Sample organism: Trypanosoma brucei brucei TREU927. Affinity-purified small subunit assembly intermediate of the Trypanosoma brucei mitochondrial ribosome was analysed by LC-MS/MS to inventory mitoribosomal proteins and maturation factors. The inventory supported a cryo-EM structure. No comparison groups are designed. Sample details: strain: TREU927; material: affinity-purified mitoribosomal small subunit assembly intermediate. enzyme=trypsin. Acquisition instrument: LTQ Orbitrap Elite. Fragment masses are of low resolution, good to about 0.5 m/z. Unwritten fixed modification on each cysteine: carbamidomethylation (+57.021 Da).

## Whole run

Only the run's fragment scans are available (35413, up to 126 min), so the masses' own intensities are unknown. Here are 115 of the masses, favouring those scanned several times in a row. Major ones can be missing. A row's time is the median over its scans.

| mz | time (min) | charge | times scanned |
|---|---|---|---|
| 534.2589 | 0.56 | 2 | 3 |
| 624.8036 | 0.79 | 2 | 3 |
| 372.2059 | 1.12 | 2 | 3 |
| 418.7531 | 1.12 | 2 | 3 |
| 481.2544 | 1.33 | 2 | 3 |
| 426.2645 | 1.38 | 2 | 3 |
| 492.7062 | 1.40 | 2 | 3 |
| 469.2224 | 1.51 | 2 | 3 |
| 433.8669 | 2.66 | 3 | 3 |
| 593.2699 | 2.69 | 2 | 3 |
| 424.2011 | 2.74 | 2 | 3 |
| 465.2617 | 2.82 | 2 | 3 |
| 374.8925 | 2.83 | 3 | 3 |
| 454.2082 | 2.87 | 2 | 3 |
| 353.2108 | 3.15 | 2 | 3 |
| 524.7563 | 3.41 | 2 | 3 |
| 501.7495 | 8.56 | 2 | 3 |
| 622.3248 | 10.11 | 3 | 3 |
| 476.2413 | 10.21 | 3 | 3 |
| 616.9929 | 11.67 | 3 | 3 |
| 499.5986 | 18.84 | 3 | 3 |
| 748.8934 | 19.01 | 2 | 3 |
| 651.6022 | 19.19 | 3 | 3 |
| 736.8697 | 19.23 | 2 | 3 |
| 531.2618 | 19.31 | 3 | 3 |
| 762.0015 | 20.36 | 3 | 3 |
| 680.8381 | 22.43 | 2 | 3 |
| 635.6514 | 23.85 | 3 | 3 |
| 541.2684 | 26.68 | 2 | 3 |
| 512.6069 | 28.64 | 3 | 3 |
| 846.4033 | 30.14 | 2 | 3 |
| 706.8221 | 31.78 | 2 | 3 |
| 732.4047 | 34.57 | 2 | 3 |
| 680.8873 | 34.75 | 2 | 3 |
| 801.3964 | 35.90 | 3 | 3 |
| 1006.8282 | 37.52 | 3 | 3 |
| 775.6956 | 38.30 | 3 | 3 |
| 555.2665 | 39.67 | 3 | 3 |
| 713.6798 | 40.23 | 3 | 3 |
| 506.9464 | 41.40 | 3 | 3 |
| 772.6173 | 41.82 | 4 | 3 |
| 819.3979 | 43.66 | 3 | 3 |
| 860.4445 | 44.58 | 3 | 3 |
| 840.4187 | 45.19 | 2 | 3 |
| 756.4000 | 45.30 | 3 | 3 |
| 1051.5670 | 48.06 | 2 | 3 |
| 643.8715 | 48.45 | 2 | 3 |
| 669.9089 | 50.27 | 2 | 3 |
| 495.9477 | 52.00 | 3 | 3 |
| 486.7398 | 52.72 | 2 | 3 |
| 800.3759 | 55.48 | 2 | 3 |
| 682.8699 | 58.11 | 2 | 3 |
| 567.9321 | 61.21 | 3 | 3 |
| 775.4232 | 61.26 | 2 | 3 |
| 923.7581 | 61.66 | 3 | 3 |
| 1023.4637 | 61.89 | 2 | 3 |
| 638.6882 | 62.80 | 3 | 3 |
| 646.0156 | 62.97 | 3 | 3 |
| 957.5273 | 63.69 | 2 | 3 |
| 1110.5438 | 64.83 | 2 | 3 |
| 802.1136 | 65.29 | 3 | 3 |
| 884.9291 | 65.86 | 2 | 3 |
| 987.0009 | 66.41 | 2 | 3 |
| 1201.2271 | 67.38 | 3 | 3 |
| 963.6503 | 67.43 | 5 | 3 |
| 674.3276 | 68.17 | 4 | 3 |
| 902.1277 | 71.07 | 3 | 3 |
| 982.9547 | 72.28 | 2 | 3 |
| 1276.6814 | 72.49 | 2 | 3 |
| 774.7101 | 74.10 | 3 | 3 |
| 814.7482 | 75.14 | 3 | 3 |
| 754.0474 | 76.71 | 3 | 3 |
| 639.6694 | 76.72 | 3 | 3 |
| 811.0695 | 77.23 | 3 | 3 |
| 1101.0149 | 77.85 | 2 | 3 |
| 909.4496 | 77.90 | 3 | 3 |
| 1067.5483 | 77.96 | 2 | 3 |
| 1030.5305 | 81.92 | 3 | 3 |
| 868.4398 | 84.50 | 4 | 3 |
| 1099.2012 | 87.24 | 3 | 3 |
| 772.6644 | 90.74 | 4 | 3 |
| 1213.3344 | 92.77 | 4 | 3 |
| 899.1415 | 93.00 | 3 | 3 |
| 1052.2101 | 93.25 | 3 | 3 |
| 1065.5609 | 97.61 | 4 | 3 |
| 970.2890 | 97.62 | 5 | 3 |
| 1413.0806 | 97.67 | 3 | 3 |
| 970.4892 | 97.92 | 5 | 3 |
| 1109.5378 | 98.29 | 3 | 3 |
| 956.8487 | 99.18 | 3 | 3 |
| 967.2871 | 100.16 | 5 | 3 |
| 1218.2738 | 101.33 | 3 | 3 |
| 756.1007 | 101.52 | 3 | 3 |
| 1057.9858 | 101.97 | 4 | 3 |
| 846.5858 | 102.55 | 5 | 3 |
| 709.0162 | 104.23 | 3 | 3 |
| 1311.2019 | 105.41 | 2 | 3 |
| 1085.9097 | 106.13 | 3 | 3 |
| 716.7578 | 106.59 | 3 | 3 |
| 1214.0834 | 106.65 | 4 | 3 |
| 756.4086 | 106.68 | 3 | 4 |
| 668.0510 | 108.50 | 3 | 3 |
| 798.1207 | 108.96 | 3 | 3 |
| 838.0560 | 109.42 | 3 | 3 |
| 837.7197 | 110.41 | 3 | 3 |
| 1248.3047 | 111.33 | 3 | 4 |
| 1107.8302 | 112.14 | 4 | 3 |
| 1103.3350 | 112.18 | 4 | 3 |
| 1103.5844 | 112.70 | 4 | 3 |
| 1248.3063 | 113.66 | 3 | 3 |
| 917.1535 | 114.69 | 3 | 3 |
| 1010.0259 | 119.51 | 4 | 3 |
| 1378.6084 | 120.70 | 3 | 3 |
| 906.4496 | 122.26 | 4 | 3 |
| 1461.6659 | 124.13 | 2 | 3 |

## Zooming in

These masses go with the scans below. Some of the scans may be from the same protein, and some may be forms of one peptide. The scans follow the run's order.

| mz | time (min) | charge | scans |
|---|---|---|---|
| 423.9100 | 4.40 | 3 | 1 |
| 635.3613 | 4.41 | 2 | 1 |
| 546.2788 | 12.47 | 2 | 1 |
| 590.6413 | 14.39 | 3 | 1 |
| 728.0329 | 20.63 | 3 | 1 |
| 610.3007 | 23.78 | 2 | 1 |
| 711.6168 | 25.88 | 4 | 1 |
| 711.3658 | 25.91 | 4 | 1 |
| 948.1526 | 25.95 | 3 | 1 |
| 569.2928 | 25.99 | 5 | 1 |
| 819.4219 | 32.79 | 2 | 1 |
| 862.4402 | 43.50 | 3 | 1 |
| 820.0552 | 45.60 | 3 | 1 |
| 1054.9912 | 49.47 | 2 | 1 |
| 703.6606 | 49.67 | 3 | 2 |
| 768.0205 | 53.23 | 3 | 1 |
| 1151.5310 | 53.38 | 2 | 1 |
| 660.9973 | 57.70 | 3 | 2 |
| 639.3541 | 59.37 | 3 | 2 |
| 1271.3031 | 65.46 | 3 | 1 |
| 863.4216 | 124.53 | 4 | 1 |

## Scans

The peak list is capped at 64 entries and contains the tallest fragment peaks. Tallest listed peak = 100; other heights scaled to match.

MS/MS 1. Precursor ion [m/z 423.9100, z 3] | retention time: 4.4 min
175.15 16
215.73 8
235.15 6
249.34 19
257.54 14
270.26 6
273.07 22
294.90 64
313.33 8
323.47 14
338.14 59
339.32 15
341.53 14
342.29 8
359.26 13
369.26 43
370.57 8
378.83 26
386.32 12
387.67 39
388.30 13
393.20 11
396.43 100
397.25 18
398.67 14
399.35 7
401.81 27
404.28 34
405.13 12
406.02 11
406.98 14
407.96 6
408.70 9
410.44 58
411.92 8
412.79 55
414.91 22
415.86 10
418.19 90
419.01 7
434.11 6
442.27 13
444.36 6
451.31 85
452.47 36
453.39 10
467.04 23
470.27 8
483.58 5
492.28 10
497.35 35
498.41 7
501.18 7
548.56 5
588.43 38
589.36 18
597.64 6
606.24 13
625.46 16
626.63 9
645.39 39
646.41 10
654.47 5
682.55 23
Rank 1: RLVQQGHIYR, 0.99
From: Pseudouridylate synthase RPUSD4, mitochondrial (Tb09.160.2000, Q38FJ3)
Explained peaks: 175.15: y1 +R; 338.14: y2 +Y; 451.31: y3 +I; 588.43: y4 +H; 294.90: y4++; 645.39: y5 +G; 323.47: y5++; 387.67: y6++ +Q; 270.26: b2 +RL; 369.26: b3 +V; 497.35: b4 +Q; 249.34: b4++; 625.46: b5 +Q; 313.33: b5++; 410.44: b7++ +GH; 467.04: b8++ +I; 418.19: precursor-H2O+++; 452.47: y3 M+1; 498.41: b4 M+1; 589.36: y4 M+1; 626.63: b5 M+1; 646.41: y5 M+1

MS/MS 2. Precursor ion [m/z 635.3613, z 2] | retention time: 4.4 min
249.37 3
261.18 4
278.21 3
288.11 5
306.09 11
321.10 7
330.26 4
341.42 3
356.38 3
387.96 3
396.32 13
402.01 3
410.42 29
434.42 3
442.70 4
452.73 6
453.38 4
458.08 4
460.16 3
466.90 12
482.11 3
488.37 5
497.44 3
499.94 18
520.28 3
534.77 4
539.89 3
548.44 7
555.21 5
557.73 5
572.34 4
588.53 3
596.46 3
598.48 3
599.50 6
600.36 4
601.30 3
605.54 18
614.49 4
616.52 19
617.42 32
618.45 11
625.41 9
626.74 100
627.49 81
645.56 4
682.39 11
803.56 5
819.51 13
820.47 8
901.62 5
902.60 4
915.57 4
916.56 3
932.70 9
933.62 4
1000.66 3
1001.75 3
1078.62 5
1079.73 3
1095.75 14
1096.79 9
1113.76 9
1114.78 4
The same neutral mass as scan 1, in a different charge state and at about the same time. The peaks in common include scan 1's b4, b5, b7++, b8++, y4 and y5.
Rank 1: RLVQQGHIYR, 0.99
From: Pseudouridylate synthase RPUSD4, mitochondrial (Tb09.160.2000, Q38FJ3)
Explained peaks: 588.53: y4; 645.56: y5 +G; 901.62: y7 +QQ; 1000.66: y8 +V; 1113.76: y9 +L; 497.44: b4; 625.41: b5 +Q; 682.39: b6 +G; 819.51: b7 +H; 410.42: b7++; 932.70: b8 +I; 466.90: b8++; 1095.75: b9 +Y; 434.42: y3-NH3; 915.57: b8-NH3; 1078.62: b9-NH3; 341.42: a3; 626.74: precursor-H2O++; 820.47: b7 M+1; 916.56: b8-NH3 M+1; 933.62: b8 M+1; 1079.73: b9-NH3 M+1; 1096.79: b9 M+1; 1114.78: y9 M+1

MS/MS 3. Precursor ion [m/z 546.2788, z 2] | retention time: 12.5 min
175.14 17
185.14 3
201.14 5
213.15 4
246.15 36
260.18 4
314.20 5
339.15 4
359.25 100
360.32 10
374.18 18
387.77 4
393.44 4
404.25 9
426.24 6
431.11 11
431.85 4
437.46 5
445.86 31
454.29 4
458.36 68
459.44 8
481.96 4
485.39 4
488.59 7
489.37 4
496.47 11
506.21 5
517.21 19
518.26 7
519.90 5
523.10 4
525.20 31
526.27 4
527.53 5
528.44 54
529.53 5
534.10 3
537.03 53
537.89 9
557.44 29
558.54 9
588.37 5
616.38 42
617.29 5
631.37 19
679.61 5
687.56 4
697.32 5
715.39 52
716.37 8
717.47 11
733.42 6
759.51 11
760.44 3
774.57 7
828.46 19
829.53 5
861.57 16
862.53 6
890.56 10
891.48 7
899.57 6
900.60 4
Rank 1: ETSGCVVLAR, 0.99
From: Pseudouridylate synthase RPUSD4, mitochondrial (Tb09.160.2000, Q38FJ3)
Explained peaks: 175.14: y1 +R; 246.15: y2 +A; 359.25: y3 +L; 458.36: y4 +V; 557.44: y5 +V; 717.47: y6 +C; 774.57: y7 +G; 387.77: y7++; 861.57: y8 +S; 733.42: b7; 213.15: b2-H2O; 517.21: b5-H2O; 616.38: b6-H2O; 715.39: b7-H2O; 828.46: b8-H2O; 899.57: b9-H2O; 537.03: precursor-H2O++; 360.32: y3 M+1; 459.44: y4 M+1; 518.26: b5-H2O M+1; 558.54: y5 M+1; 617.29: b6-H2O M+1; 716.37: b7-H2O M+1; 829.53: b8-H2O M+1; 862.53: y8 M+1; 900.60: b9-H2O M+1

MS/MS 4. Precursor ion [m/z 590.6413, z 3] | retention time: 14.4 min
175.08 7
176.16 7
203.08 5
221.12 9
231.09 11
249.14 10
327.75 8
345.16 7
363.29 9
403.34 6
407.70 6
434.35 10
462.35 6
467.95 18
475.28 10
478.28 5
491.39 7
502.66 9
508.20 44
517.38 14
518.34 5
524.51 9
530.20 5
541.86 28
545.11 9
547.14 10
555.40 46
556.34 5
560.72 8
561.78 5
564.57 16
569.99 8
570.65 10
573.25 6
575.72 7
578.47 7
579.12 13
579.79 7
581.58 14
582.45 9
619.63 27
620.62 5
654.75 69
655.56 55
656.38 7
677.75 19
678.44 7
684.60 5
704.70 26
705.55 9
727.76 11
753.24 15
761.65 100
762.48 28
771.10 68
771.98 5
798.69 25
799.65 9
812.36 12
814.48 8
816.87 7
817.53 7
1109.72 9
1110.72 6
Rank 1: FTNVAKPVVCHNLDR, 0.99
From: Pseudouridylate synthase RPUSD4, mitochondrial (Tb09.160.2000, Q38FJ3)
Explained peaks: 175.08: y1 +R; 403.34: y3 +LD; 517.38: y4 +N; 327.75: y5++ +H; 814.48: y6 +C; 1109.72: y9 +PVV; 555.40: y9++; 619.63: y10++ +K; 704.70: y12++ +VA; 761.65: y13++ +N; 508.20: y13+++; 812.36: y14++ +T; 541.86: y14+++; 249.14: b2 +FT; 363.29: b3 +N; 462.35: b4 +V; 684.60: b12++; 798.69: b14++ +LD; 345.16: b3-H2O; 221.12: a2; 434.35: a4; 654.75: y11++ or y5; 518.34: y4 M+1; 1110.72: y9 M+1

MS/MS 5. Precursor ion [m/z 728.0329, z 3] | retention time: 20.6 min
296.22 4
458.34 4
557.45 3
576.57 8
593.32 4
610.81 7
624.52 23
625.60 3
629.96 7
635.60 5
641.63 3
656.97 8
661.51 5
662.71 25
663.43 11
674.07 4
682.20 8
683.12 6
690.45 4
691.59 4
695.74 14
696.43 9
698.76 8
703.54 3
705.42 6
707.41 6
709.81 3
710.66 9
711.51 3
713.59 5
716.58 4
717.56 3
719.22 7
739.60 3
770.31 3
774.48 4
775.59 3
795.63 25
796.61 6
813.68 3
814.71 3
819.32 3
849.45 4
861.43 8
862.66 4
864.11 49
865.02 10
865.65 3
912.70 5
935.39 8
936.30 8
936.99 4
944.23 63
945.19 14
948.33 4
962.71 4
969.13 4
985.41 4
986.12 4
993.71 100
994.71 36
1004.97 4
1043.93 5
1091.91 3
Relative to scan 3, the neutral mass is about 1090.53 Da heavier. Shared peaks include scan 3's y4, y5, y7 and y8.
Rank 1: PVVCHNLDRETSGCVVLAR, 0.99
From: Pseudouridylate synthase RPUSD4, mitochondrial (Tb09.160.2000, Q38FJ3)
Explained peaks: 458.34: y4; 557.45: y5 +V; 774.48: y7 +GC; 861.43: y8 +S; 624.52: y11++ +RET; 795.63: y14++ +NLD; 864.11: y15++ +H; 576.57: y15+++; 944.23: y16++ +C; 993.71: y17++ +V; 662.71: y17+++; 296.22: b3 +PVV; 593.32: b5 +CH; 707.41: b6 +N; 935.39: b8 +LD; 610.81: b10++ +RE; 969.13: b17++; 695.74: y18+++ or b12-H2O++; 775.59: y7 M+1

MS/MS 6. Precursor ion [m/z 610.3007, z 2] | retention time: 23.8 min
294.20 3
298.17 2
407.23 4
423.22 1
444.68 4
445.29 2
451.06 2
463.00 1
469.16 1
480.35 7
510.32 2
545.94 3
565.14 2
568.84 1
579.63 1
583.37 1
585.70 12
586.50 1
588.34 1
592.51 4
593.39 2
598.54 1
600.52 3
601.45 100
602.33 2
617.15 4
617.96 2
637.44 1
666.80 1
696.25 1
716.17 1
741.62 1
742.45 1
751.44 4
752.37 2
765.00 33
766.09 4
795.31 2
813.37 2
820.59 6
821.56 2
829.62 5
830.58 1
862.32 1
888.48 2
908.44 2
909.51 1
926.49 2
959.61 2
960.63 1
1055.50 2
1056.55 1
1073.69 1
Rank 1: EMAHNMVLFK, 0.99
From: Pseudouridylate synthase RPUSD4, mitochondrial (Tb09.160.2000, Q38FJ3)
Explained peaks: 294.20: y2 +FK; 407.23: y3 +L; 751.44: y6 +NMV; 888.48: y7 +H; 444.68: y7++; 480.35: y8++ +A; 545.94: y9++ +M; 813.37: b7; 451.06: b4-H2O; 795.31: b7-H2O; 908.44: b8-H2O; 601.45: precursor-H2O++; 752.37: y6 M+1

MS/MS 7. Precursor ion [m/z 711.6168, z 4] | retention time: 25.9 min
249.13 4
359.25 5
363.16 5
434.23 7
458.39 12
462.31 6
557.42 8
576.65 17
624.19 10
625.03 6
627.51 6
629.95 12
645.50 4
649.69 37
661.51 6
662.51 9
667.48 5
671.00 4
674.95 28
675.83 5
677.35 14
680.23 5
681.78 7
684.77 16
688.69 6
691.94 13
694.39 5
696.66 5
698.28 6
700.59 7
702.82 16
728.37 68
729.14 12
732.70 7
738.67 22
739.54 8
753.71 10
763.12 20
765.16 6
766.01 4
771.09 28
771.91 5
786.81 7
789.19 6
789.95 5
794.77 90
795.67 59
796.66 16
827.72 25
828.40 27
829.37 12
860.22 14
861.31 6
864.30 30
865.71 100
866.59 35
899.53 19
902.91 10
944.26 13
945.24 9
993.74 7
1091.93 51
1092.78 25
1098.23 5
Rank 1: FTNVAKPVVCHNLDRETSGCVVLAR selected as M+1, 0.75; alternatively FTNVAKPVVCHN[+0.9840]LDRETSGCVVLAR, 0.25
From: Pseudouridylate synthase RPUSD4, mitochondrial (Tb09.160.2000, Q38FJ3)
Explained peaks for the first candidate: 359.25: y3 +LAR; 458.39: y4 +V; 557.42: y5 +V; 681.78: y12++; 738.67: y13++ +L; 864.30: y15++ +HN; 576.65: y15+++; 944.26: y16++ +C; 629.95: y16+++; 993.74: y17++ +V; 1091.93: y19++ +PV; 728.37: y19+++; 771.09: y20+++ +K; 794.77: y21+++ +A; 827.72: y22+++ +V; 865.71: y23+++ +N; 899.53: y24+++ +T; 249.13: b2 +FT; 363.16: b3 +N; 462.31: b4 +V

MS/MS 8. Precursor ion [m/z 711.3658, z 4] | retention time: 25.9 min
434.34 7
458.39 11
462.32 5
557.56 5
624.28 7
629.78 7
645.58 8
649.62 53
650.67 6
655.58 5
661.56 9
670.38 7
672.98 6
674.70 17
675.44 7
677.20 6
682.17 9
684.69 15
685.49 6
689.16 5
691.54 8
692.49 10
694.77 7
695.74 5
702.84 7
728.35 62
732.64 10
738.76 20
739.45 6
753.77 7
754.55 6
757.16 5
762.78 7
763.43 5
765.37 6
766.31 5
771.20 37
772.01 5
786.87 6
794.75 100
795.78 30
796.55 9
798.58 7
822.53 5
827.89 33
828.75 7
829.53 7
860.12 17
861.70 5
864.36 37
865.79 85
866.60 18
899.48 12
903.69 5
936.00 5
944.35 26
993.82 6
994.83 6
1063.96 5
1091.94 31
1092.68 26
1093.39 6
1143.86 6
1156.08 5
Compared with scan 5, the neutral mass is about 660.36 Da heavier. Shared peaks include scan 5's y4, y5, y8, y15++, y16++ and y17++.
Rank 1: FTNVAKPVVCHNLDRETSGCVVLAR, 0.99
From: Pseudouridylate synthase RPUSD4, mitochondrial (Tb09.160.2000, Q38FJ3)
Explained peaks: 458.39: y4; 557.56: y5 +V; 861.70: y8 +SGC; 682.17: y12++; 738.76: y13++ +L; 864.36: y15++ +HN; 944.35: y16++ +C; 993.82: y17++ +V; 728.35: y19+++ +PV; 771.20: y20+++ +K; 794.75: y21+++ +A; 827.89: y22+++ +V; 865.79: y23+++ +N; 899.48: y24+++ +T; 462.32: b4; 661.56: b6 +AK; 684.69: b12++; 798.58: b14++ +LD; 1143.86: b20++; 1091.94: y19++ or y10

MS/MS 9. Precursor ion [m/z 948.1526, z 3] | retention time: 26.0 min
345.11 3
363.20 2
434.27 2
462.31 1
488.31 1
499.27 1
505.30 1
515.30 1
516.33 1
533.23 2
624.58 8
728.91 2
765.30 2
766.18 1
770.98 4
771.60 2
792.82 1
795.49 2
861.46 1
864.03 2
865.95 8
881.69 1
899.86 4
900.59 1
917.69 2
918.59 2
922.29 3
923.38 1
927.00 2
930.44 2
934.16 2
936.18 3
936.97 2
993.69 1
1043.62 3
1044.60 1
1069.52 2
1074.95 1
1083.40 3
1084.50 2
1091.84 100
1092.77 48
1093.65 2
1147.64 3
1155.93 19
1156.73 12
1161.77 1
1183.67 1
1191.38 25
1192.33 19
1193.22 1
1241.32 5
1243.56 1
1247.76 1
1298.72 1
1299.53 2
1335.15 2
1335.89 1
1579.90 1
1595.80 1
Compared with scan 5, this peptide measures about 660.36 Da heavier. Recurring here: that scan's y11++ and y15++. Shifted by that mass, divided by the ion's charge: that scan's b17++ to 1299.53 (b23++ here).
Rank 1: FTNVAKPVVCHNLDRETSGCVVLAR, 0.99
From: Pseudouridylate synthase RPUSD4, mitochondrial (Tb09.160.2000, Q38FJ3)
Explained peaks: 624.58: y11++; 864.03: y15++; 1091.84: y19++; 1155.93: y20++ +K; 770.98: y20+++; 1191.38: y21++ +A; 533.23: b5; 1299.53: b23++; 345.11: b3-H2O; 434.27: a4

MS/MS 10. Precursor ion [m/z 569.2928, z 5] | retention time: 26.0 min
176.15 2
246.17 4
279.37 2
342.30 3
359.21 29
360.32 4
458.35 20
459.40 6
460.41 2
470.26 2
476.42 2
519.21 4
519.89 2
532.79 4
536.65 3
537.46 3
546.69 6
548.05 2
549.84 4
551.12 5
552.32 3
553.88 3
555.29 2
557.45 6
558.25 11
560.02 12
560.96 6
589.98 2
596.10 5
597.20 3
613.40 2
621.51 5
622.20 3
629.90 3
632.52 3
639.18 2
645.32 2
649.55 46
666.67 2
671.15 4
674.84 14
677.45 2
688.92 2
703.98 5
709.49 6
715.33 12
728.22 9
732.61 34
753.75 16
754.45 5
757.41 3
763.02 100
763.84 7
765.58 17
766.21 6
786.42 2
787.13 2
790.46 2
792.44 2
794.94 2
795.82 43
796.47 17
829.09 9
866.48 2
Same neutral mass as scan 8, in a different charge state and at about the same time. The peaks in common include that scan's y4, y5 and y19+++.
Rank 1: FTNVAKPVVCHNLDRETSGCVVLAR, 0.90
From: Pseudouridylate synthase RPUSD4, mitochondrial (Tb09.160.2000, Q38FJ3)
Explained peaks: 246.17: y2 +AR; 359.21: y3 +L; 458.35: y4 +V; 557.45: y5 +V; 728.22: y19+++; 763.02: b20+++; 829.09: b22+++ +VV; 795.82: y14++ or b21+++; 360.32: y3 M+1; 459.40: y4 M+1

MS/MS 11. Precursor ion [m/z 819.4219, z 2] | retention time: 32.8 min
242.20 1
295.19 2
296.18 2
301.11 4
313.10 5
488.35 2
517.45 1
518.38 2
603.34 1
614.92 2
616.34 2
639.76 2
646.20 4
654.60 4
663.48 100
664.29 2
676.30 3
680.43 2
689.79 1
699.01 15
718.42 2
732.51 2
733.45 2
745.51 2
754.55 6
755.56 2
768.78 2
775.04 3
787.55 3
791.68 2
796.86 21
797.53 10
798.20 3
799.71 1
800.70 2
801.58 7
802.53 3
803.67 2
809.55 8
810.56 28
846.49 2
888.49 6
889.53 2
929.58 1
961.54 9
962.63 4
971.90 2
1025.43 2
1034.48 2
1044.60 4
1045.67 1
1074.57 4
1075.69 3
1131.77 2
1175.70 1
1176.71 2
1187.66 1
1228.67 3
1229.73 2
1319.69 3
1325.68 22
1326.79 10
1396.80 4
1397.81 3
Rank 1: QLAPPSGVLEETDGPK, 0.99
From: Pseudouridylate synthase RPUSD4, mitochondrial (Tb09.160.2000, Q38FJ3)
Explained peaks: 301.11: y3 +GPK; 646.20: y6 +ETD; 888.49: y8 +LE; 1044.60: y10 +GV; 1228.67: y12 +PS; 1325.68: y13 +P; 663.48: y13++; 1396.80: y14 +A; 699.01: y14++; 313.10: b3 +QLA; 296.18: b3-NH3; 1319.69: b13-H2O; 810.56: precursor-H2O++; 889.53: y8 M+1; 1045.67: y10 M+1; 1229.73: y12 M+1; 1326.79: y13 M+1; 1397.81: y14 M+1

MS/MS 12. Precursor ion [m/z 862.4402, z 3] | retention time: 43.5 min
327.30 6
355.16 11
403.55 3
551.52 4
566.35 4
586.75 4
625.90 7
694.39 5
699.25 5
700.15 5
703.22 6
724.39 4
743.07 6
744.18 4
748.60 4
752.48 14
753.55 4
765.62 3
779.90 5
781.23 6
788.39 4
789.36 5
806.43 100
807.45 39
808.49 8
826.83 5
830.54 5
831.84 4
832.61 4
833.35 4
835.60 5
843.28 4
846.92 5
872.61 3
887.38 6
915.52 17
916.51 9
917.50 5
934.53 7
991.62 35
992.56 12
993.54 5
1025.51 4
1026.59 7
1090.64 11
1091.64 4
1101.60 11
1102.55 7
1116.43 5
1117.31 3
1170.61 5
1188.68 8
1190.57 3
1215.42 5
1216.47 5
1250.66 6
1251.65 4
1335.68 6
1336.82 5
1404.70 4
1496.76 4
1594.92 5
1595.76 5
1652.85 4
Rank 1: RVVPNSVYWSFCVGKPTVNYGR, 0.99
From: Pseudouridylate synthase RPUSD4, mitochondrial (Tb09.160.2000, Q38FJ3)
Explained peaks: 806.43: y7; 934.53: y8 +K; 991.62: y9 +G; 1090.64: y10 +V; 1250.66: y11 +C; 625.90: y11++; 743.07: y13++ +SF; 566.35: b5; 752.48: b7 +SV; 915.52: b8 +Y; 1101.60: b9 +W; 1188.68: b10 +S; 1335.68: b11 +F; 748.60: b12++ +C; 1594.92: b13 +V; 788.39: y7-H2O; 1652.85: y14-H2O; 1170.61: b10-H2O; 355.16: y6++ or b3; 753.55: b7 M+1; 807.45: y7 M+1; 992.56: y9 M+1; 1091.64: y10 M+1; 1102.55: b9 M+1; 1251.65: y11 M+1; 1336.82: b11 M+1; 1595.76: b13 M+1

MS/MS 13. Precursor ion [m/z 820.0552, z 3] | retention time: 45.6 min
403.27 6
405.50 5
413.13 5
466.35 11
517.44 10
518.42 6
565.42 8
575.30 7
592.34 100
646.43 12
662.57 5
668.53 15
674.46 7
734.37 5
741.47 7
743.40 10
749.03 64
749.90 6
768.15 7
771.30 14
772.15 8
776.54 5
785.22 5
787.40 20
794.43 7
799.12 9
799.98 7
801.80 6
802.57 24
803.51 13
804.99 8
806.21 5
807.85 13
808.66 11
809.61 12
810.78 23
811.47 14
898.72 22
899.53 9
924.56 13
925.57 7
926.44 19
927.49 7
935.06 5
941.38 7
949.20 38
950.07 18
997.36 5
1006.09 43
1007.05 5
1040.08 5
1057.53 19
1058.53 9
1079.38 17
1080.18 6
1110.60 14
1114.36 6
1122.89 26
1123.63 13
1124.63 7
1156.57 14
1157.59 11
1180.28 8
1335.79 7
Rank 1: VDSFLTCHYPQWDYETIKR, 0.99
From: Pseudouridylate synthase RPUSD4, mitochondrial (Tb09.160.2000, Q38FJ3)
Explained peaks: 517.44: y4; 646.43: y5 +E; 809.61: y6 +Y; 405.50: y6++; 924.56: y7 +D; 1110.60: y8 +W; 1335.79: y10 +PQ; 668.53: y10++; 898.72: y13++ +CHY; 949.20: y14++ +T; 1079.38: y16++ +FL; 1122.89: y17++ +S; 749.03: y17+++; 1180.28: y18++ +D; 787.40: y18+++; 1123.63: b9; 768.15: b12++ +PQW; 925.57: y7 M+1; 1124.63: b9 M+1

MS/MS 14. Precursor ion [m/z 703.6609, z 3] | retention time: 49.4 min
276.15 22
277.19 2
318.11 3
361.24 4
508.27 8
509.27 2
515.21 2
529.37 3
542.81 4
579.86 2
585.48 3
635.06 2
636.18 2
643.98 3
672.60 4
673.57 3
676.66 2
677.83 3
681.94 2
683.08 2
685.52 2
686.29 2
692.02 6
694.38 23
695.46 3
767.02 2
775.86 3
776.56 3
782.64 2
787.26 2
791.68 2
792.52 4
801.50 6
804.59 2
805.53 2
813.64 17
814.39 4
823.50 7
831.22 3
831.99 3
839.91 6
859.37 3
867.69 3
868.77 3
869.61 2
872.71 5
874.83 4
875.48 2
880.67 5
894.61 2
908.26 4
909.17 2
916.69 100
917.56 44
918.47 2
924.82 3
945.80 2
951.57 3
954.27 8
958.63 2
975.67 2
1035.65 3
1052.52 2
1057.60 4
Rank 1: SDDLQYHVVTQEWFGER, 0.99
From: Pseudouridylate synthase RPUSD4, mitochondrial (Tb09.160.2000, Q38FJ3)
Explained peaks: 361.24: y3 +GER; 508.27: y4 +F; 694.38: y5 +W; 823.50: y6 +E; 951.57: y7 +Q; 1052.52: y8 +T; 839.91: y13++; 318.11: b3 +SDD; 859.37: b7; 958.63: b8 +V; 1057.60: b9 +V; 529.37: b9++; 579.86: b10++ +T; 643.98: b11++ +Q; 801.50: b13++ +EW; 509.27: y4 M+1; 695.46: y5 M+1

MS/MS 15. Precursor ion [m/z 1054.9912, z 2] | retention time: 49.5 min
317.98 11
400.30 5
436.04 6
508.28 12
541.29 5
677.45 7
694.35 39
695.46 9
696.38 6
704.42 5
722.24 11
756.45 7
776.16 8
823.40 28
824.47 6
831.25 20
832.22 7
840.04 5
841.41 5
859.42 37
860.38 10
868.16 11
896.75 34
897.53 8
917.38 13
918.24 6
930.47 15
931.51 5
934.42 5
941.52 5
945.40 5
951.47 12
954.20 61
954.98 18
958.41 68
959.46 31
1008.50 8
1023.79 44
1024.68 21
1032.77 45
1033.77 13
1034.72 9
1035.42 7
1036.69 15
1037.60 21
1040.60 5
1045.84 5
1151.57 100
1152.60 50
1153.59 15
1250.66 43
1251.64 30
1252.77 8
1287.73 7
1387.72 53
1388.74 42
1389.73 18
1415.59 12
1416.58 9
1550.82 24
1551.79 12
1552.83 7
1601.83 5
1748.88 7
Same neutral mass as scan 14, in a different charge state and at about the same time. Shared peaks include scan 14's b3, b7, b8, y4, y5, y6, y7 and y13++.
Rank 1: SDDLQYHVVTQEWFGER, 0.99
From: Pseudouridylate synthase RPUSD4, mitochondrial (Tb09.160.2000, Q38FJ3)
Explained peaks: 508.28: y4; 694.35: y5 +W; 823.40: y6 +E; 951.47: y7 +Q; 1151.57: y9 +VT; 1250.66: y10 +V; 1387.72: y11 +H; 1550.82: y12 +Y; 776.16: y12++; 840.04: y13++ +Q; 896.75: y14++ +L; 954.20: y15++ +D; 317.98: b3 +SDD; 722.24: b6 +LQY; 859.42: b7 +H; 958.41: b8 +V; 1415.59: b12; 1601.83: b13 +W; 1748.88: b14 +F; 677.45: y5-NH3; 934.42: y7-NH3; 1035.42: y8-NH3; 541.29: b5-H2O; 704.42: b6-H2O; 841.41: b7-H2O; 941.52: b8-NH3; 1040.60: b9-NH3; 930.47: a8; 695.46: y5 M+1; 824.47: y6 M+1; 860.38: b7 M+1; 959.46: b8 M+1; 1152.60: y9 M+1; 1251.64: y10 M+1; 1388.74: y11 M+1; 1416.58: b12 M+1; 1551.79: y12 M+1

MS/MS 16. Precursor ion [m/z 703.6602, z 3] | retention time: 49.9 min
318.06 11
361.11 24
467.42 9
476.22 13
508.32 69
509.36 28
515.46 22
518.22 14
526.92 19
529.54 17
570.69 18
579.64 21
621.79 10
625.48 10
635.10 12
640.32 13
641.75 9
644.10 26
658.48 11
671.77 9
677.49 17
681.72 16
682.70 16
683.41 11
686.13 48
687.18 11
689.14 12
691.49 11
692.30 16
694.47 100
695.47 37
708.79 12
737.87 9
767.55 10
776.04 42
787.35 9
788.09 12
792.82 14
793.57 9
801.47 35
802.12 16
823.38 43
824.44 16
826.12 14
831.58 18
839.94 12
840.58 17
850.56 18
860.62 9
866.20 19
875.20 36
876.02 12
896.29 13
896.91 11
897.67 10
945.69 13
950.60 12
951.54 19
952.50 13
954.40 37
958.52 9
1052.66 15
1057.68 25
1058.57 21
Same precursor as scan 14. The peaks in common include that scan's b11++, b13++, y3, y4, y6, y7, y8 and y13++.
Rank 1: SDDLQYHVVTQEWFGER, 0.99
From: Pseudouridylate synthase RPUSD4, mitochondrial (Tb09.160.2000, Q38FJ3)
Explained peaks: 361.11: y3 +GER; 508.32: y4 +F; 823.38: y6 +EW; 951.54: y7 +Q; 1052.66: y8 +T; 526.92: y8++; 776.04: y12++; 839.94: y13++ +Q; 954.40: y15++ +DL; 318.06: b3 +SDD; 958.52: b8; 1057.68: b9 +V; 529.54: b9++; 644.10: b11++ +TQ; 801.47: b13++ +EW; 875.20: b14++ +F; 694.47: y5 or y11++; 509.36: y4 M+1; 824.44: y6 M+1; 952.50: y7 M+1; 1058.57: b9 M+1

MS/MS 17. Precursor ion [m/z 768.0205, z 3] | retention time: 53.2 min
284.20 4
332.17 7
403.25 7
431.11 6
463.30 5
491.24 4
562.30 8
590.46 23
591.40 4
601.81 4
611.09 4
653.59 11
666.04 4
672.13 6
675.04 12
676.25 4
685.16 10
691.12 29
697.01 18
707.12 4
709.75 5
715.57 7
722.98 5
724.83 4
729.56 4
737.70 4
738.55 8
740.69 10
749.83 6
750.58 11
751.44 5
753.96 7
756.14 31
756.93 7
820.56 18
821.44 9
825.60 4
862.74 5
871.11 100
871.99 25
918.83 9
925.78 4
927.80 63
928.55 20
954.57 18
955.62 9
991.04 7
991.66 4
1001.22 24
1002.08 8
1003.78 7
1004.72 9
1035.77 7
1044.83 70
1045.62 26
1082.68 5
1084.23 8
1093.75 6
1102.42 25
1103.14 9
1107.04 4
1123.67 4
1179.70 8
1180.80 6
Relative to scan 13, this peptide measures about 156.10 Da lighter. The peaks in common include that scan's b9. Moved by the same mass, divided by the ion's charge: scan 13's y6 to 653.59 (y5 here), y8 to 954.57 (y7 here), y10 to 1179.70 (y9 here), y10++ to 590.46 (y9++ here), y13++ to 820.56 (y12++ here).
Rank 1: VDSFLTCHYPQWDYETIK, 0.99
From: Pseudouridylate synthase RPUSD4, mitochondrial (Tb09.160.2000, Q38FJ3)
Explained peaks: 653.59: y5; 954.57: y7 +WD; 1082.68: y8 +Q; 1179.70: y9 +P; 590.46: y9++; 672.13: y10++ +Y; 740.69: y11++ +H; 820.56: y12++ +C; 871.11: y13++ +T; 927.80: y14++ +L; 1001.22: y15++ +F; 1044.83: y16++ +S; 697.01: y16+++; 1102.42: y17++ +D; 1123.67: b9; 611.09: b10++ +P; 675.04: b11++ +Q; 825.60: b13++ +WD; 750.58: y6-H2O; 284.20: b3-H2O; 562.30: b5 or b9++; 955.62: y7 M+1; 1180.80: y9 M+1

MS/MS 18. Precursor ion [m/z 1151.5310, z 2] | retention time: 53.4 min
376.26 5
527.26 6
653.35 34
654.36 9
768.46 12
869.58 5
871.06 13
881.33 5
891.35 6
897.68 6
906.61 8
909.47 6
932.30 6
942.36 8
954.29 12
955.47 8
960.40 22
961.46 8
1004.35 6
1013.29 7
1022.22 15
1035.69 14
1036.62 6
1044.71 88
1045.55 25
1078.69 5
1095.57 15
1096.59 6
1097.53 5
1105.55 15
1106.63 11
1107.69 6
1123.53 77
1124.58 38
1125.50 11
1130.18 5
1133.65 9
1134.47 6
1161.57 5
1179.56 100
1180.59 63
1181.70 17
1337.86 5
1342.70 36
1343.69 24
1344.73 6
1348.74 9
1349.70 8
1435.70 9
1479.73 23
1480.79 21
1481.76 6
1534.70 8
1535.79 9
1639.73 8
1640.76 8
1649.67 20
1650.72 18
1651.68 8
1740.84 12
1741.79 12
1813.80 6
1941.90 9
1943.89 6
Same neutral mass as scan 17, in a different charge state and at about the same time. The peaks in common include that scan's b9, y5, y7, y9, y13++ and y16++.
Rank 1: VDSFLTCHYPQWDYETIK, 0.99
From: Pseudouridylate synthase RPUSD4, mitochondrial (Tb09.160.2000, Q38FJ3)
Explained peaks: 653.35: y5; 768.46: y6 +D; 954.29: y7 +W; 1179.56: y9 +PQ; 1342.70: y10 +Y; 1479.73: y11 +H; 1639.73: y12 +C; 1740.84: y13 +T; 871.06: y13++; 1044.71: y16++ +SFL; 960.40: b8; 1123.53: b9 +Y; 1348.74: b11 +PQ; 1534.70: b12 +W; 1649.67: b13 +D; 1941.90: b15 +YE; 1022.22: b16++ +T; 1078.69: b17++ +I; 1161.57: y9-H2O; 1035.69: y16-H2O++; 942.36: b8-H2O; 1105.55: b9-H2O; 654.36: y5 M+1; 955.47: y7 M+1; 961.46: b8 M+1; 1106.63: b9-H2O M+1; 1124.58: b9 M+1; 1180.59: y9 M+1; 1343.69: y10 M+1; 1349.70: b11 M+1; 1480.79: y11 M+1; 1535.79: b12 M+1; 1640.76: y12 M+1; 1650.72: b13 M+1; 1741.79: y13 M+1

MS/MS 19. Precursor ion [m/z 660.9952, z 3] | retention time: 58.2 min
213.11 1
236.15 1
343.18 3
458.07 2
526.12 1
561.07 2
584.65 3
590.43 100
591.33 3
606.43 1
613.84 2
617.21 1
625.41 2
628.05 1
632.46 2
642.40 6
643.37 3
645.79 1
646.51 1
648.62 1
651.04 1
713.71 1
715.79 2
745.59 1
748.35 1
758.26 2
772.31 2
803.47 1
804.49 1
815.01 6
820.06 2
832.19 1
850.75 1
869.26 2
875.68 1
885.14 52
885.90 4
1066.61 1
Rank 1: unassigned

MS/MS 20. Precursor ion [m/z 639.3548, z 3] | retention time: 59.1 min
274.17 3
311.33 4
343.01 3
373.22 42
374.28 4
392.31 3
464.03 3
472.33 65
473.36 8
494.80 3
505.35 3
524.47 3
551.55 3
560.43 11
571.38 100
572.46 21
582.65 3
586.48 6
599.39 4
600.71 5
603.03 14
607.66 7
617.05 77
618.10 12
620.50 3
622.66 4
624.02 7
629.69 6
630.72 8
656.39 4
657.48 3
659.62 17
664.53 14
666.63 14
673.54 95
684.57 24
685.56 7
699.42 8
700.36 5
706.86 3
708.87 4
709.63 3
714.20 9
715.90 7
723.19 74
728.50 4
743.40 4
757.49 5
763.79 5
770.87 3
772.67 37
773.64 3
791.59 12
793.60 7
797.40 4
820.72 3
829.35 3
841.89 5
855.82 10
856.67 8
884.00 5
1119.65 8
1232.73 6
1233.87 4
Rank 1: LTDRLEFDELLVVPTR, 0.99
From: Pseudouridylate synthase RPUSD4, mitochondrial (Tb09.160.2000, Q38FJ3)
Explained peaks: 373.22: y3 +PTR; 472.33: y4 +V; 571.38: y5 +V; 684.57: y6 +L; 464.03: y8++ +EL; 659.62: y11++ +EFD; 715.90: y12++ +L; 599.39: b5; 728.50: b6 +E; 1119.65: b9 +FDE; 560.43: b9++; 1232.73: b10 +L; 617.05: b10++; 673.54: b11++ +L; 723.19: b12++ +V; 772.67: b13++ +V; 664.53: b11-H2O++; 714.20: b12-H2O++; 374.28: y3 M+1; 473.36: y4 M+1; 572.46: y5 M+1; 685.56: y6 M+1; 1233.87: b10 M+1

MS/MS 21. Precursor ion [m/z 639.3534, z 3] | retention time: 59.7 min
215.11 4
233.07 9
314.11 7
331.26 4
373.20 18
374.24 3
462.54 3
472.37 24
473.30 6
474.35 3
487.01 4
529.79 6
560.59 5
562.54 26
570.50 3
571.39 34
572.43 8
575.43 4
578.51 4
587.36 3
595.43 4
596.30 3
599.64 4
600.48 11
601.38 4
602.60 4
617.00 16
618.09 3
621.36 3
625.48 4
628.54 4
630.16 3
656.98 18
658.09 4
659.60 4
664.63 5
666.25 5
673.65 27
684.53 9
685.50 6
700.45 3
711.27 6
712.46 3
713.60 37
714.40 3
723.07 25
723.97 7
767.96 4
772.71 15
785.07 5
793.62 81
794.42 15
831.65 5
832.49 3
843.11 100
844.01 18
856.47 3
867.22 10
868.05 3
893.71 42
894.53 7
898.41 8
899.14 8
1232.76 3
Same precursor as scan 20. The peaks in common include that scan's b11++, b12++, b13++, y3, y4, y5, y6 and y11++.
Rank 1: LTDRLEFDELLVVPTR, 0.99
From: Pseudouridylate synthase RPUSD4, mitochondrial (Tb09.160.2000, Q38FJ3)
Explained peaks: 373.20: y3 +PTR; 472.37: y4 +V; 571.39: y5 +V; 684.53: y6 +L; 659.60: y11++; 793.62: y13++ +RL; 215.11: b2 +LT; 560.59: b9++; 1232.76: b10 +L; 617.00: b10++; 673.65: b11++ +L; 723.07: b12++ +V; 772.71: b13++ +V; 374.24: y3 M+1; 473.30: y4 M+1; 572.43: y5 M+1

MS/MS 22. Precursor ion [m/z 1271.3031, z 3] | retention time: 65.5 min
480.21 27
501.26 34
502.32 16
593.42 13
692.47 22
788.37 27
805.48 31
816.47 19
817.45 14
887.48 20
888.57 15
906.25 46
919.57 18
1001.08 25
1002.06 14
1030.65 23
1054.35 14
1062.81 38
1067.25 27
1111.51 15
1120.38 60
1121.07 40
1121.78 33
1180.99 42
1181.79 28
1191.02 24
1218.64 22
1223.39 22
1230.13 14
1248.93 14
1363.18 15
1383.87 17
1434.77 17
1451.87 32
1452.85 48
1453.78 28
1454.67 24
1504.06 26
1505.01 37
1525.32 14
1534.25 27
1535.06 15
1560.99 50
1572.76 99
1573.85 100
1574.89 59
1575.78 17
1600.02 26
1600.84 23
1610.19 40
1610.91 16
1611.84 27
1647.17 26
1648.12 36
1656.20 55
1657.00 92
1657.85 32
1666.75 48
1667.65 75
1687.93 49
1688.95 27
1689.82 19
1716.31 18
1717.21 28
Rank 1: NEHVIVINKPHGLPMMPTDDPQ[+0.9840]EMSIAAMLPAWK, 0.40; alternatively NEHVIVIN[+0.9840]KPHGLPMMPTDDPQEMSIAAMLPAWK, 0.25
From: Pseudouridylate synthase RPUSD4, mitochondrial (Tb09.160.2000, Q38FJ3), if the peptide is right
Explained peaks for the first candidate: 501.26: y4; 816.47: y7 +AML; 887.48: y8 +A; 1218.64: y11 +MSI; 1067.25: y19++; 1180.99: y21++ +PM; 1504.06: y27++; 1560.99: y28++ +I; 1610.19: y29++ +V; 1666.75: y30++ +I; 1716.31: y31++ +V; 480.21: b4; 593.42: b5 +I; 692.47: b6 +V; 805.48: b7 +I; 919.57: b8 +N; 1451.87: b13; 906.25: b16++ +PMM; 1062.81: b19++ +PTD; 1120.38: b20++ +D; 1363.18: b24++; 1534.25: b28++; 1600.02: b29++ +M; 1656.20: b30++ +L; 788.37: b7-NH3; 1030.65: b9-NH3; 1434.77: b13-NH3; 1525.32: b28-H2O++

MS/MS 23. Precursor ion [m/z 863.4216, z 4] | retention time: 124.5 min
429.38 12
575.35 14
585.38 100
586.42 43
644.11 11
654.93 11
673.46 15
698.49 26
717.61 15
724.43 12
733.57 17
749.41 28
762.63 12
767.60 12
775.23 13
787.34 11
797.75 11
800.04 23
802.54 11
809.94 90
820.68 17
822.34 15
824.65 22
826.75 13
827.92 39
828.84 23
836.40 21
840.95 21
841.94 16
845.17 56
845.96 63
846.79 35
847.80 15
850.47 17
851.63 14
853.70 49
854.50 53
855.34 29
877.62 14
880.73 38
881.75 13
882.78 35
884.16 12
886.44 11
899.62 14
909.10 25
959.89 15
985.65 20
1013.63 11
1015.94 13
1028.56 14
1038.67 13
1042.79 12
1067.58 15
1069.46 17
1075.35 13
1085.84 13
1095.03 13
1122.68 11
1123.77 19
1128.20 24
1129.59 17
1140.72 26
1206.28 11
Rank 1: unknown

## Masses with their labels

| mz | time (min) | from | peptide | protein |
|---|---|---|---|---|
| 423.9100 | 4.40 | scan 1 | RLVQQGHIYR | Pseudouridylate synthase RPUSD4, mitochondrial (Q38FJ3) |
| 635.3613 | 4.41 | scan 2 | RLVQQGHIYR | Pseudouridylate synthase RPUSD4, mitochondrial (Q38FJ3) |
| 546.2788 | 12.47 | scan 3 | ETSGCVVLAR | Pseudouridylate synthase RPUSD4, mitochondrial (Q38FJ3) |
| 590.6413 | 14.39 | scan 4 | FTNVAKPVVCHNLDR | Pseudouridylate synthase RPUSD4, mitochondrial (Q38FJ3) |
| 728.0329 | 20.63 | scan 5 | PVVCHNLDRETSGCVVLAR | Pseudouridylate synthase RPUSD4, mitochondrial (Q38FJ3) |
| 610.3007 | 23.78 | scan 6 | EMAHNMVLFK | Pseudouridylate synthase RPUSD4, mitochondrial (Q38FJ3) |
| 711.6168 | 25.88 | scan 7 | FTNVAKPVVCHNLDRETSGCVVLAR selected as M+1 (uncertain) | Pseudouridylate synthase RPUSD4, mitochondrial (Q38FJ3) |
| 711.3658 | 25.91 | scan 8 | FTNVAKPVVCHNLDRETSGCVVLAR | Pseudouridylate synthase RPUSD4, mitochondrial (Q38FJ3) |
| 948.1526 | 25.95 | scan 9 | FTNVAKPVVCHNLDRETSGCVVLAR | Pseudouridylate synthase RPUSD4, mitochondrial (Q38FJ3) |
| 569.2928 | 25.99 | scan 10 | FTNVAKPVVCHNLDRETSGCVVLAR | Pseudouridylate synthase RPUSD4, mitochondrial (Q38FJ3) |
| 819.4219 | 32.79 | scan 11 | QLAPPSGVLEETDGPK | Pseudouridylate synthase RPUSD4, mitochondrial (Q38FJ3) |
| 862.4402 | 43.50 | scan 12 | RVVPNSVYWSFCVGKPTVNYGR | Pseudouridylate synthase RPUSD4, mitochondrial (Q38FJ3) |
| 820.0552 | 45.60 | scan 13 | VDSFLTCHYPQWDYETIKR | Pseudouridylate synthase RPUSD4, mitochondrial (Q38FJ3) |
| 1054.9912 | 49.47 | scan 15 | SDDLQYHVVTQEWFGER | Pseudouridylate synthase RPUSD4, mitochondrial (Q38FJ3) |
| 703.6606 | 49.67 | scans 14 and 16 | SDDLQYHVVTQEWFGER | Pseudouridylate synthase RPUSD4, mitochondrial (Q38FJ3) |
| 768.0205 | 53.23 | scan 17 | VDSFLTCHYPQWDYETIK | Pseudouridylate synthase RPUSD4, mitochondrial (Q38FJ3) |
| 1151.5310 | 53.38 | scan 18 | VDSFLTCHYPQWDYETIK | Pseudouridylate synthase RPUSD4, mitochondrial (Q38FJ3) |
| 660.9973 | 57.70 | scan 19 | unknown | - |
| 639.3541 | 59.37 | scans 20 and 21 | LTDRLEFDELLVVPTR | Pseudouridylate synthase RPUSD4, mitochondrial (Q38FJ3) |
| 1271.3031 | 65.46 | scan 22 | NEHVIVINKPHGLPMMPTDDPQ[+0.9840]EMSIAAMLPAWK (only a guess) | Pseudouridylate synthase RPUSD4, mitochondrial (Q38FJ3), if the peptide is right |
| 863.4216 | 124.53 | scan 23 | unknown | - |

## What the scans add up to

- Scans 1, 2, 3, 4, 5, 6, 7, 8, 9, 10, 11, 12, 13, 14, 15, 16, 17, 18, 20 and 21: 12 peptides of Pseudouridylate synthase RPUSD4, mitochondrial (Tb09.160.2000, Q38FJ3). These scans cover residues 53-97, 109-124, 130-145, 154-163, 198-222 and 237-258 of its 406 residues. Scan 22 may belong here too.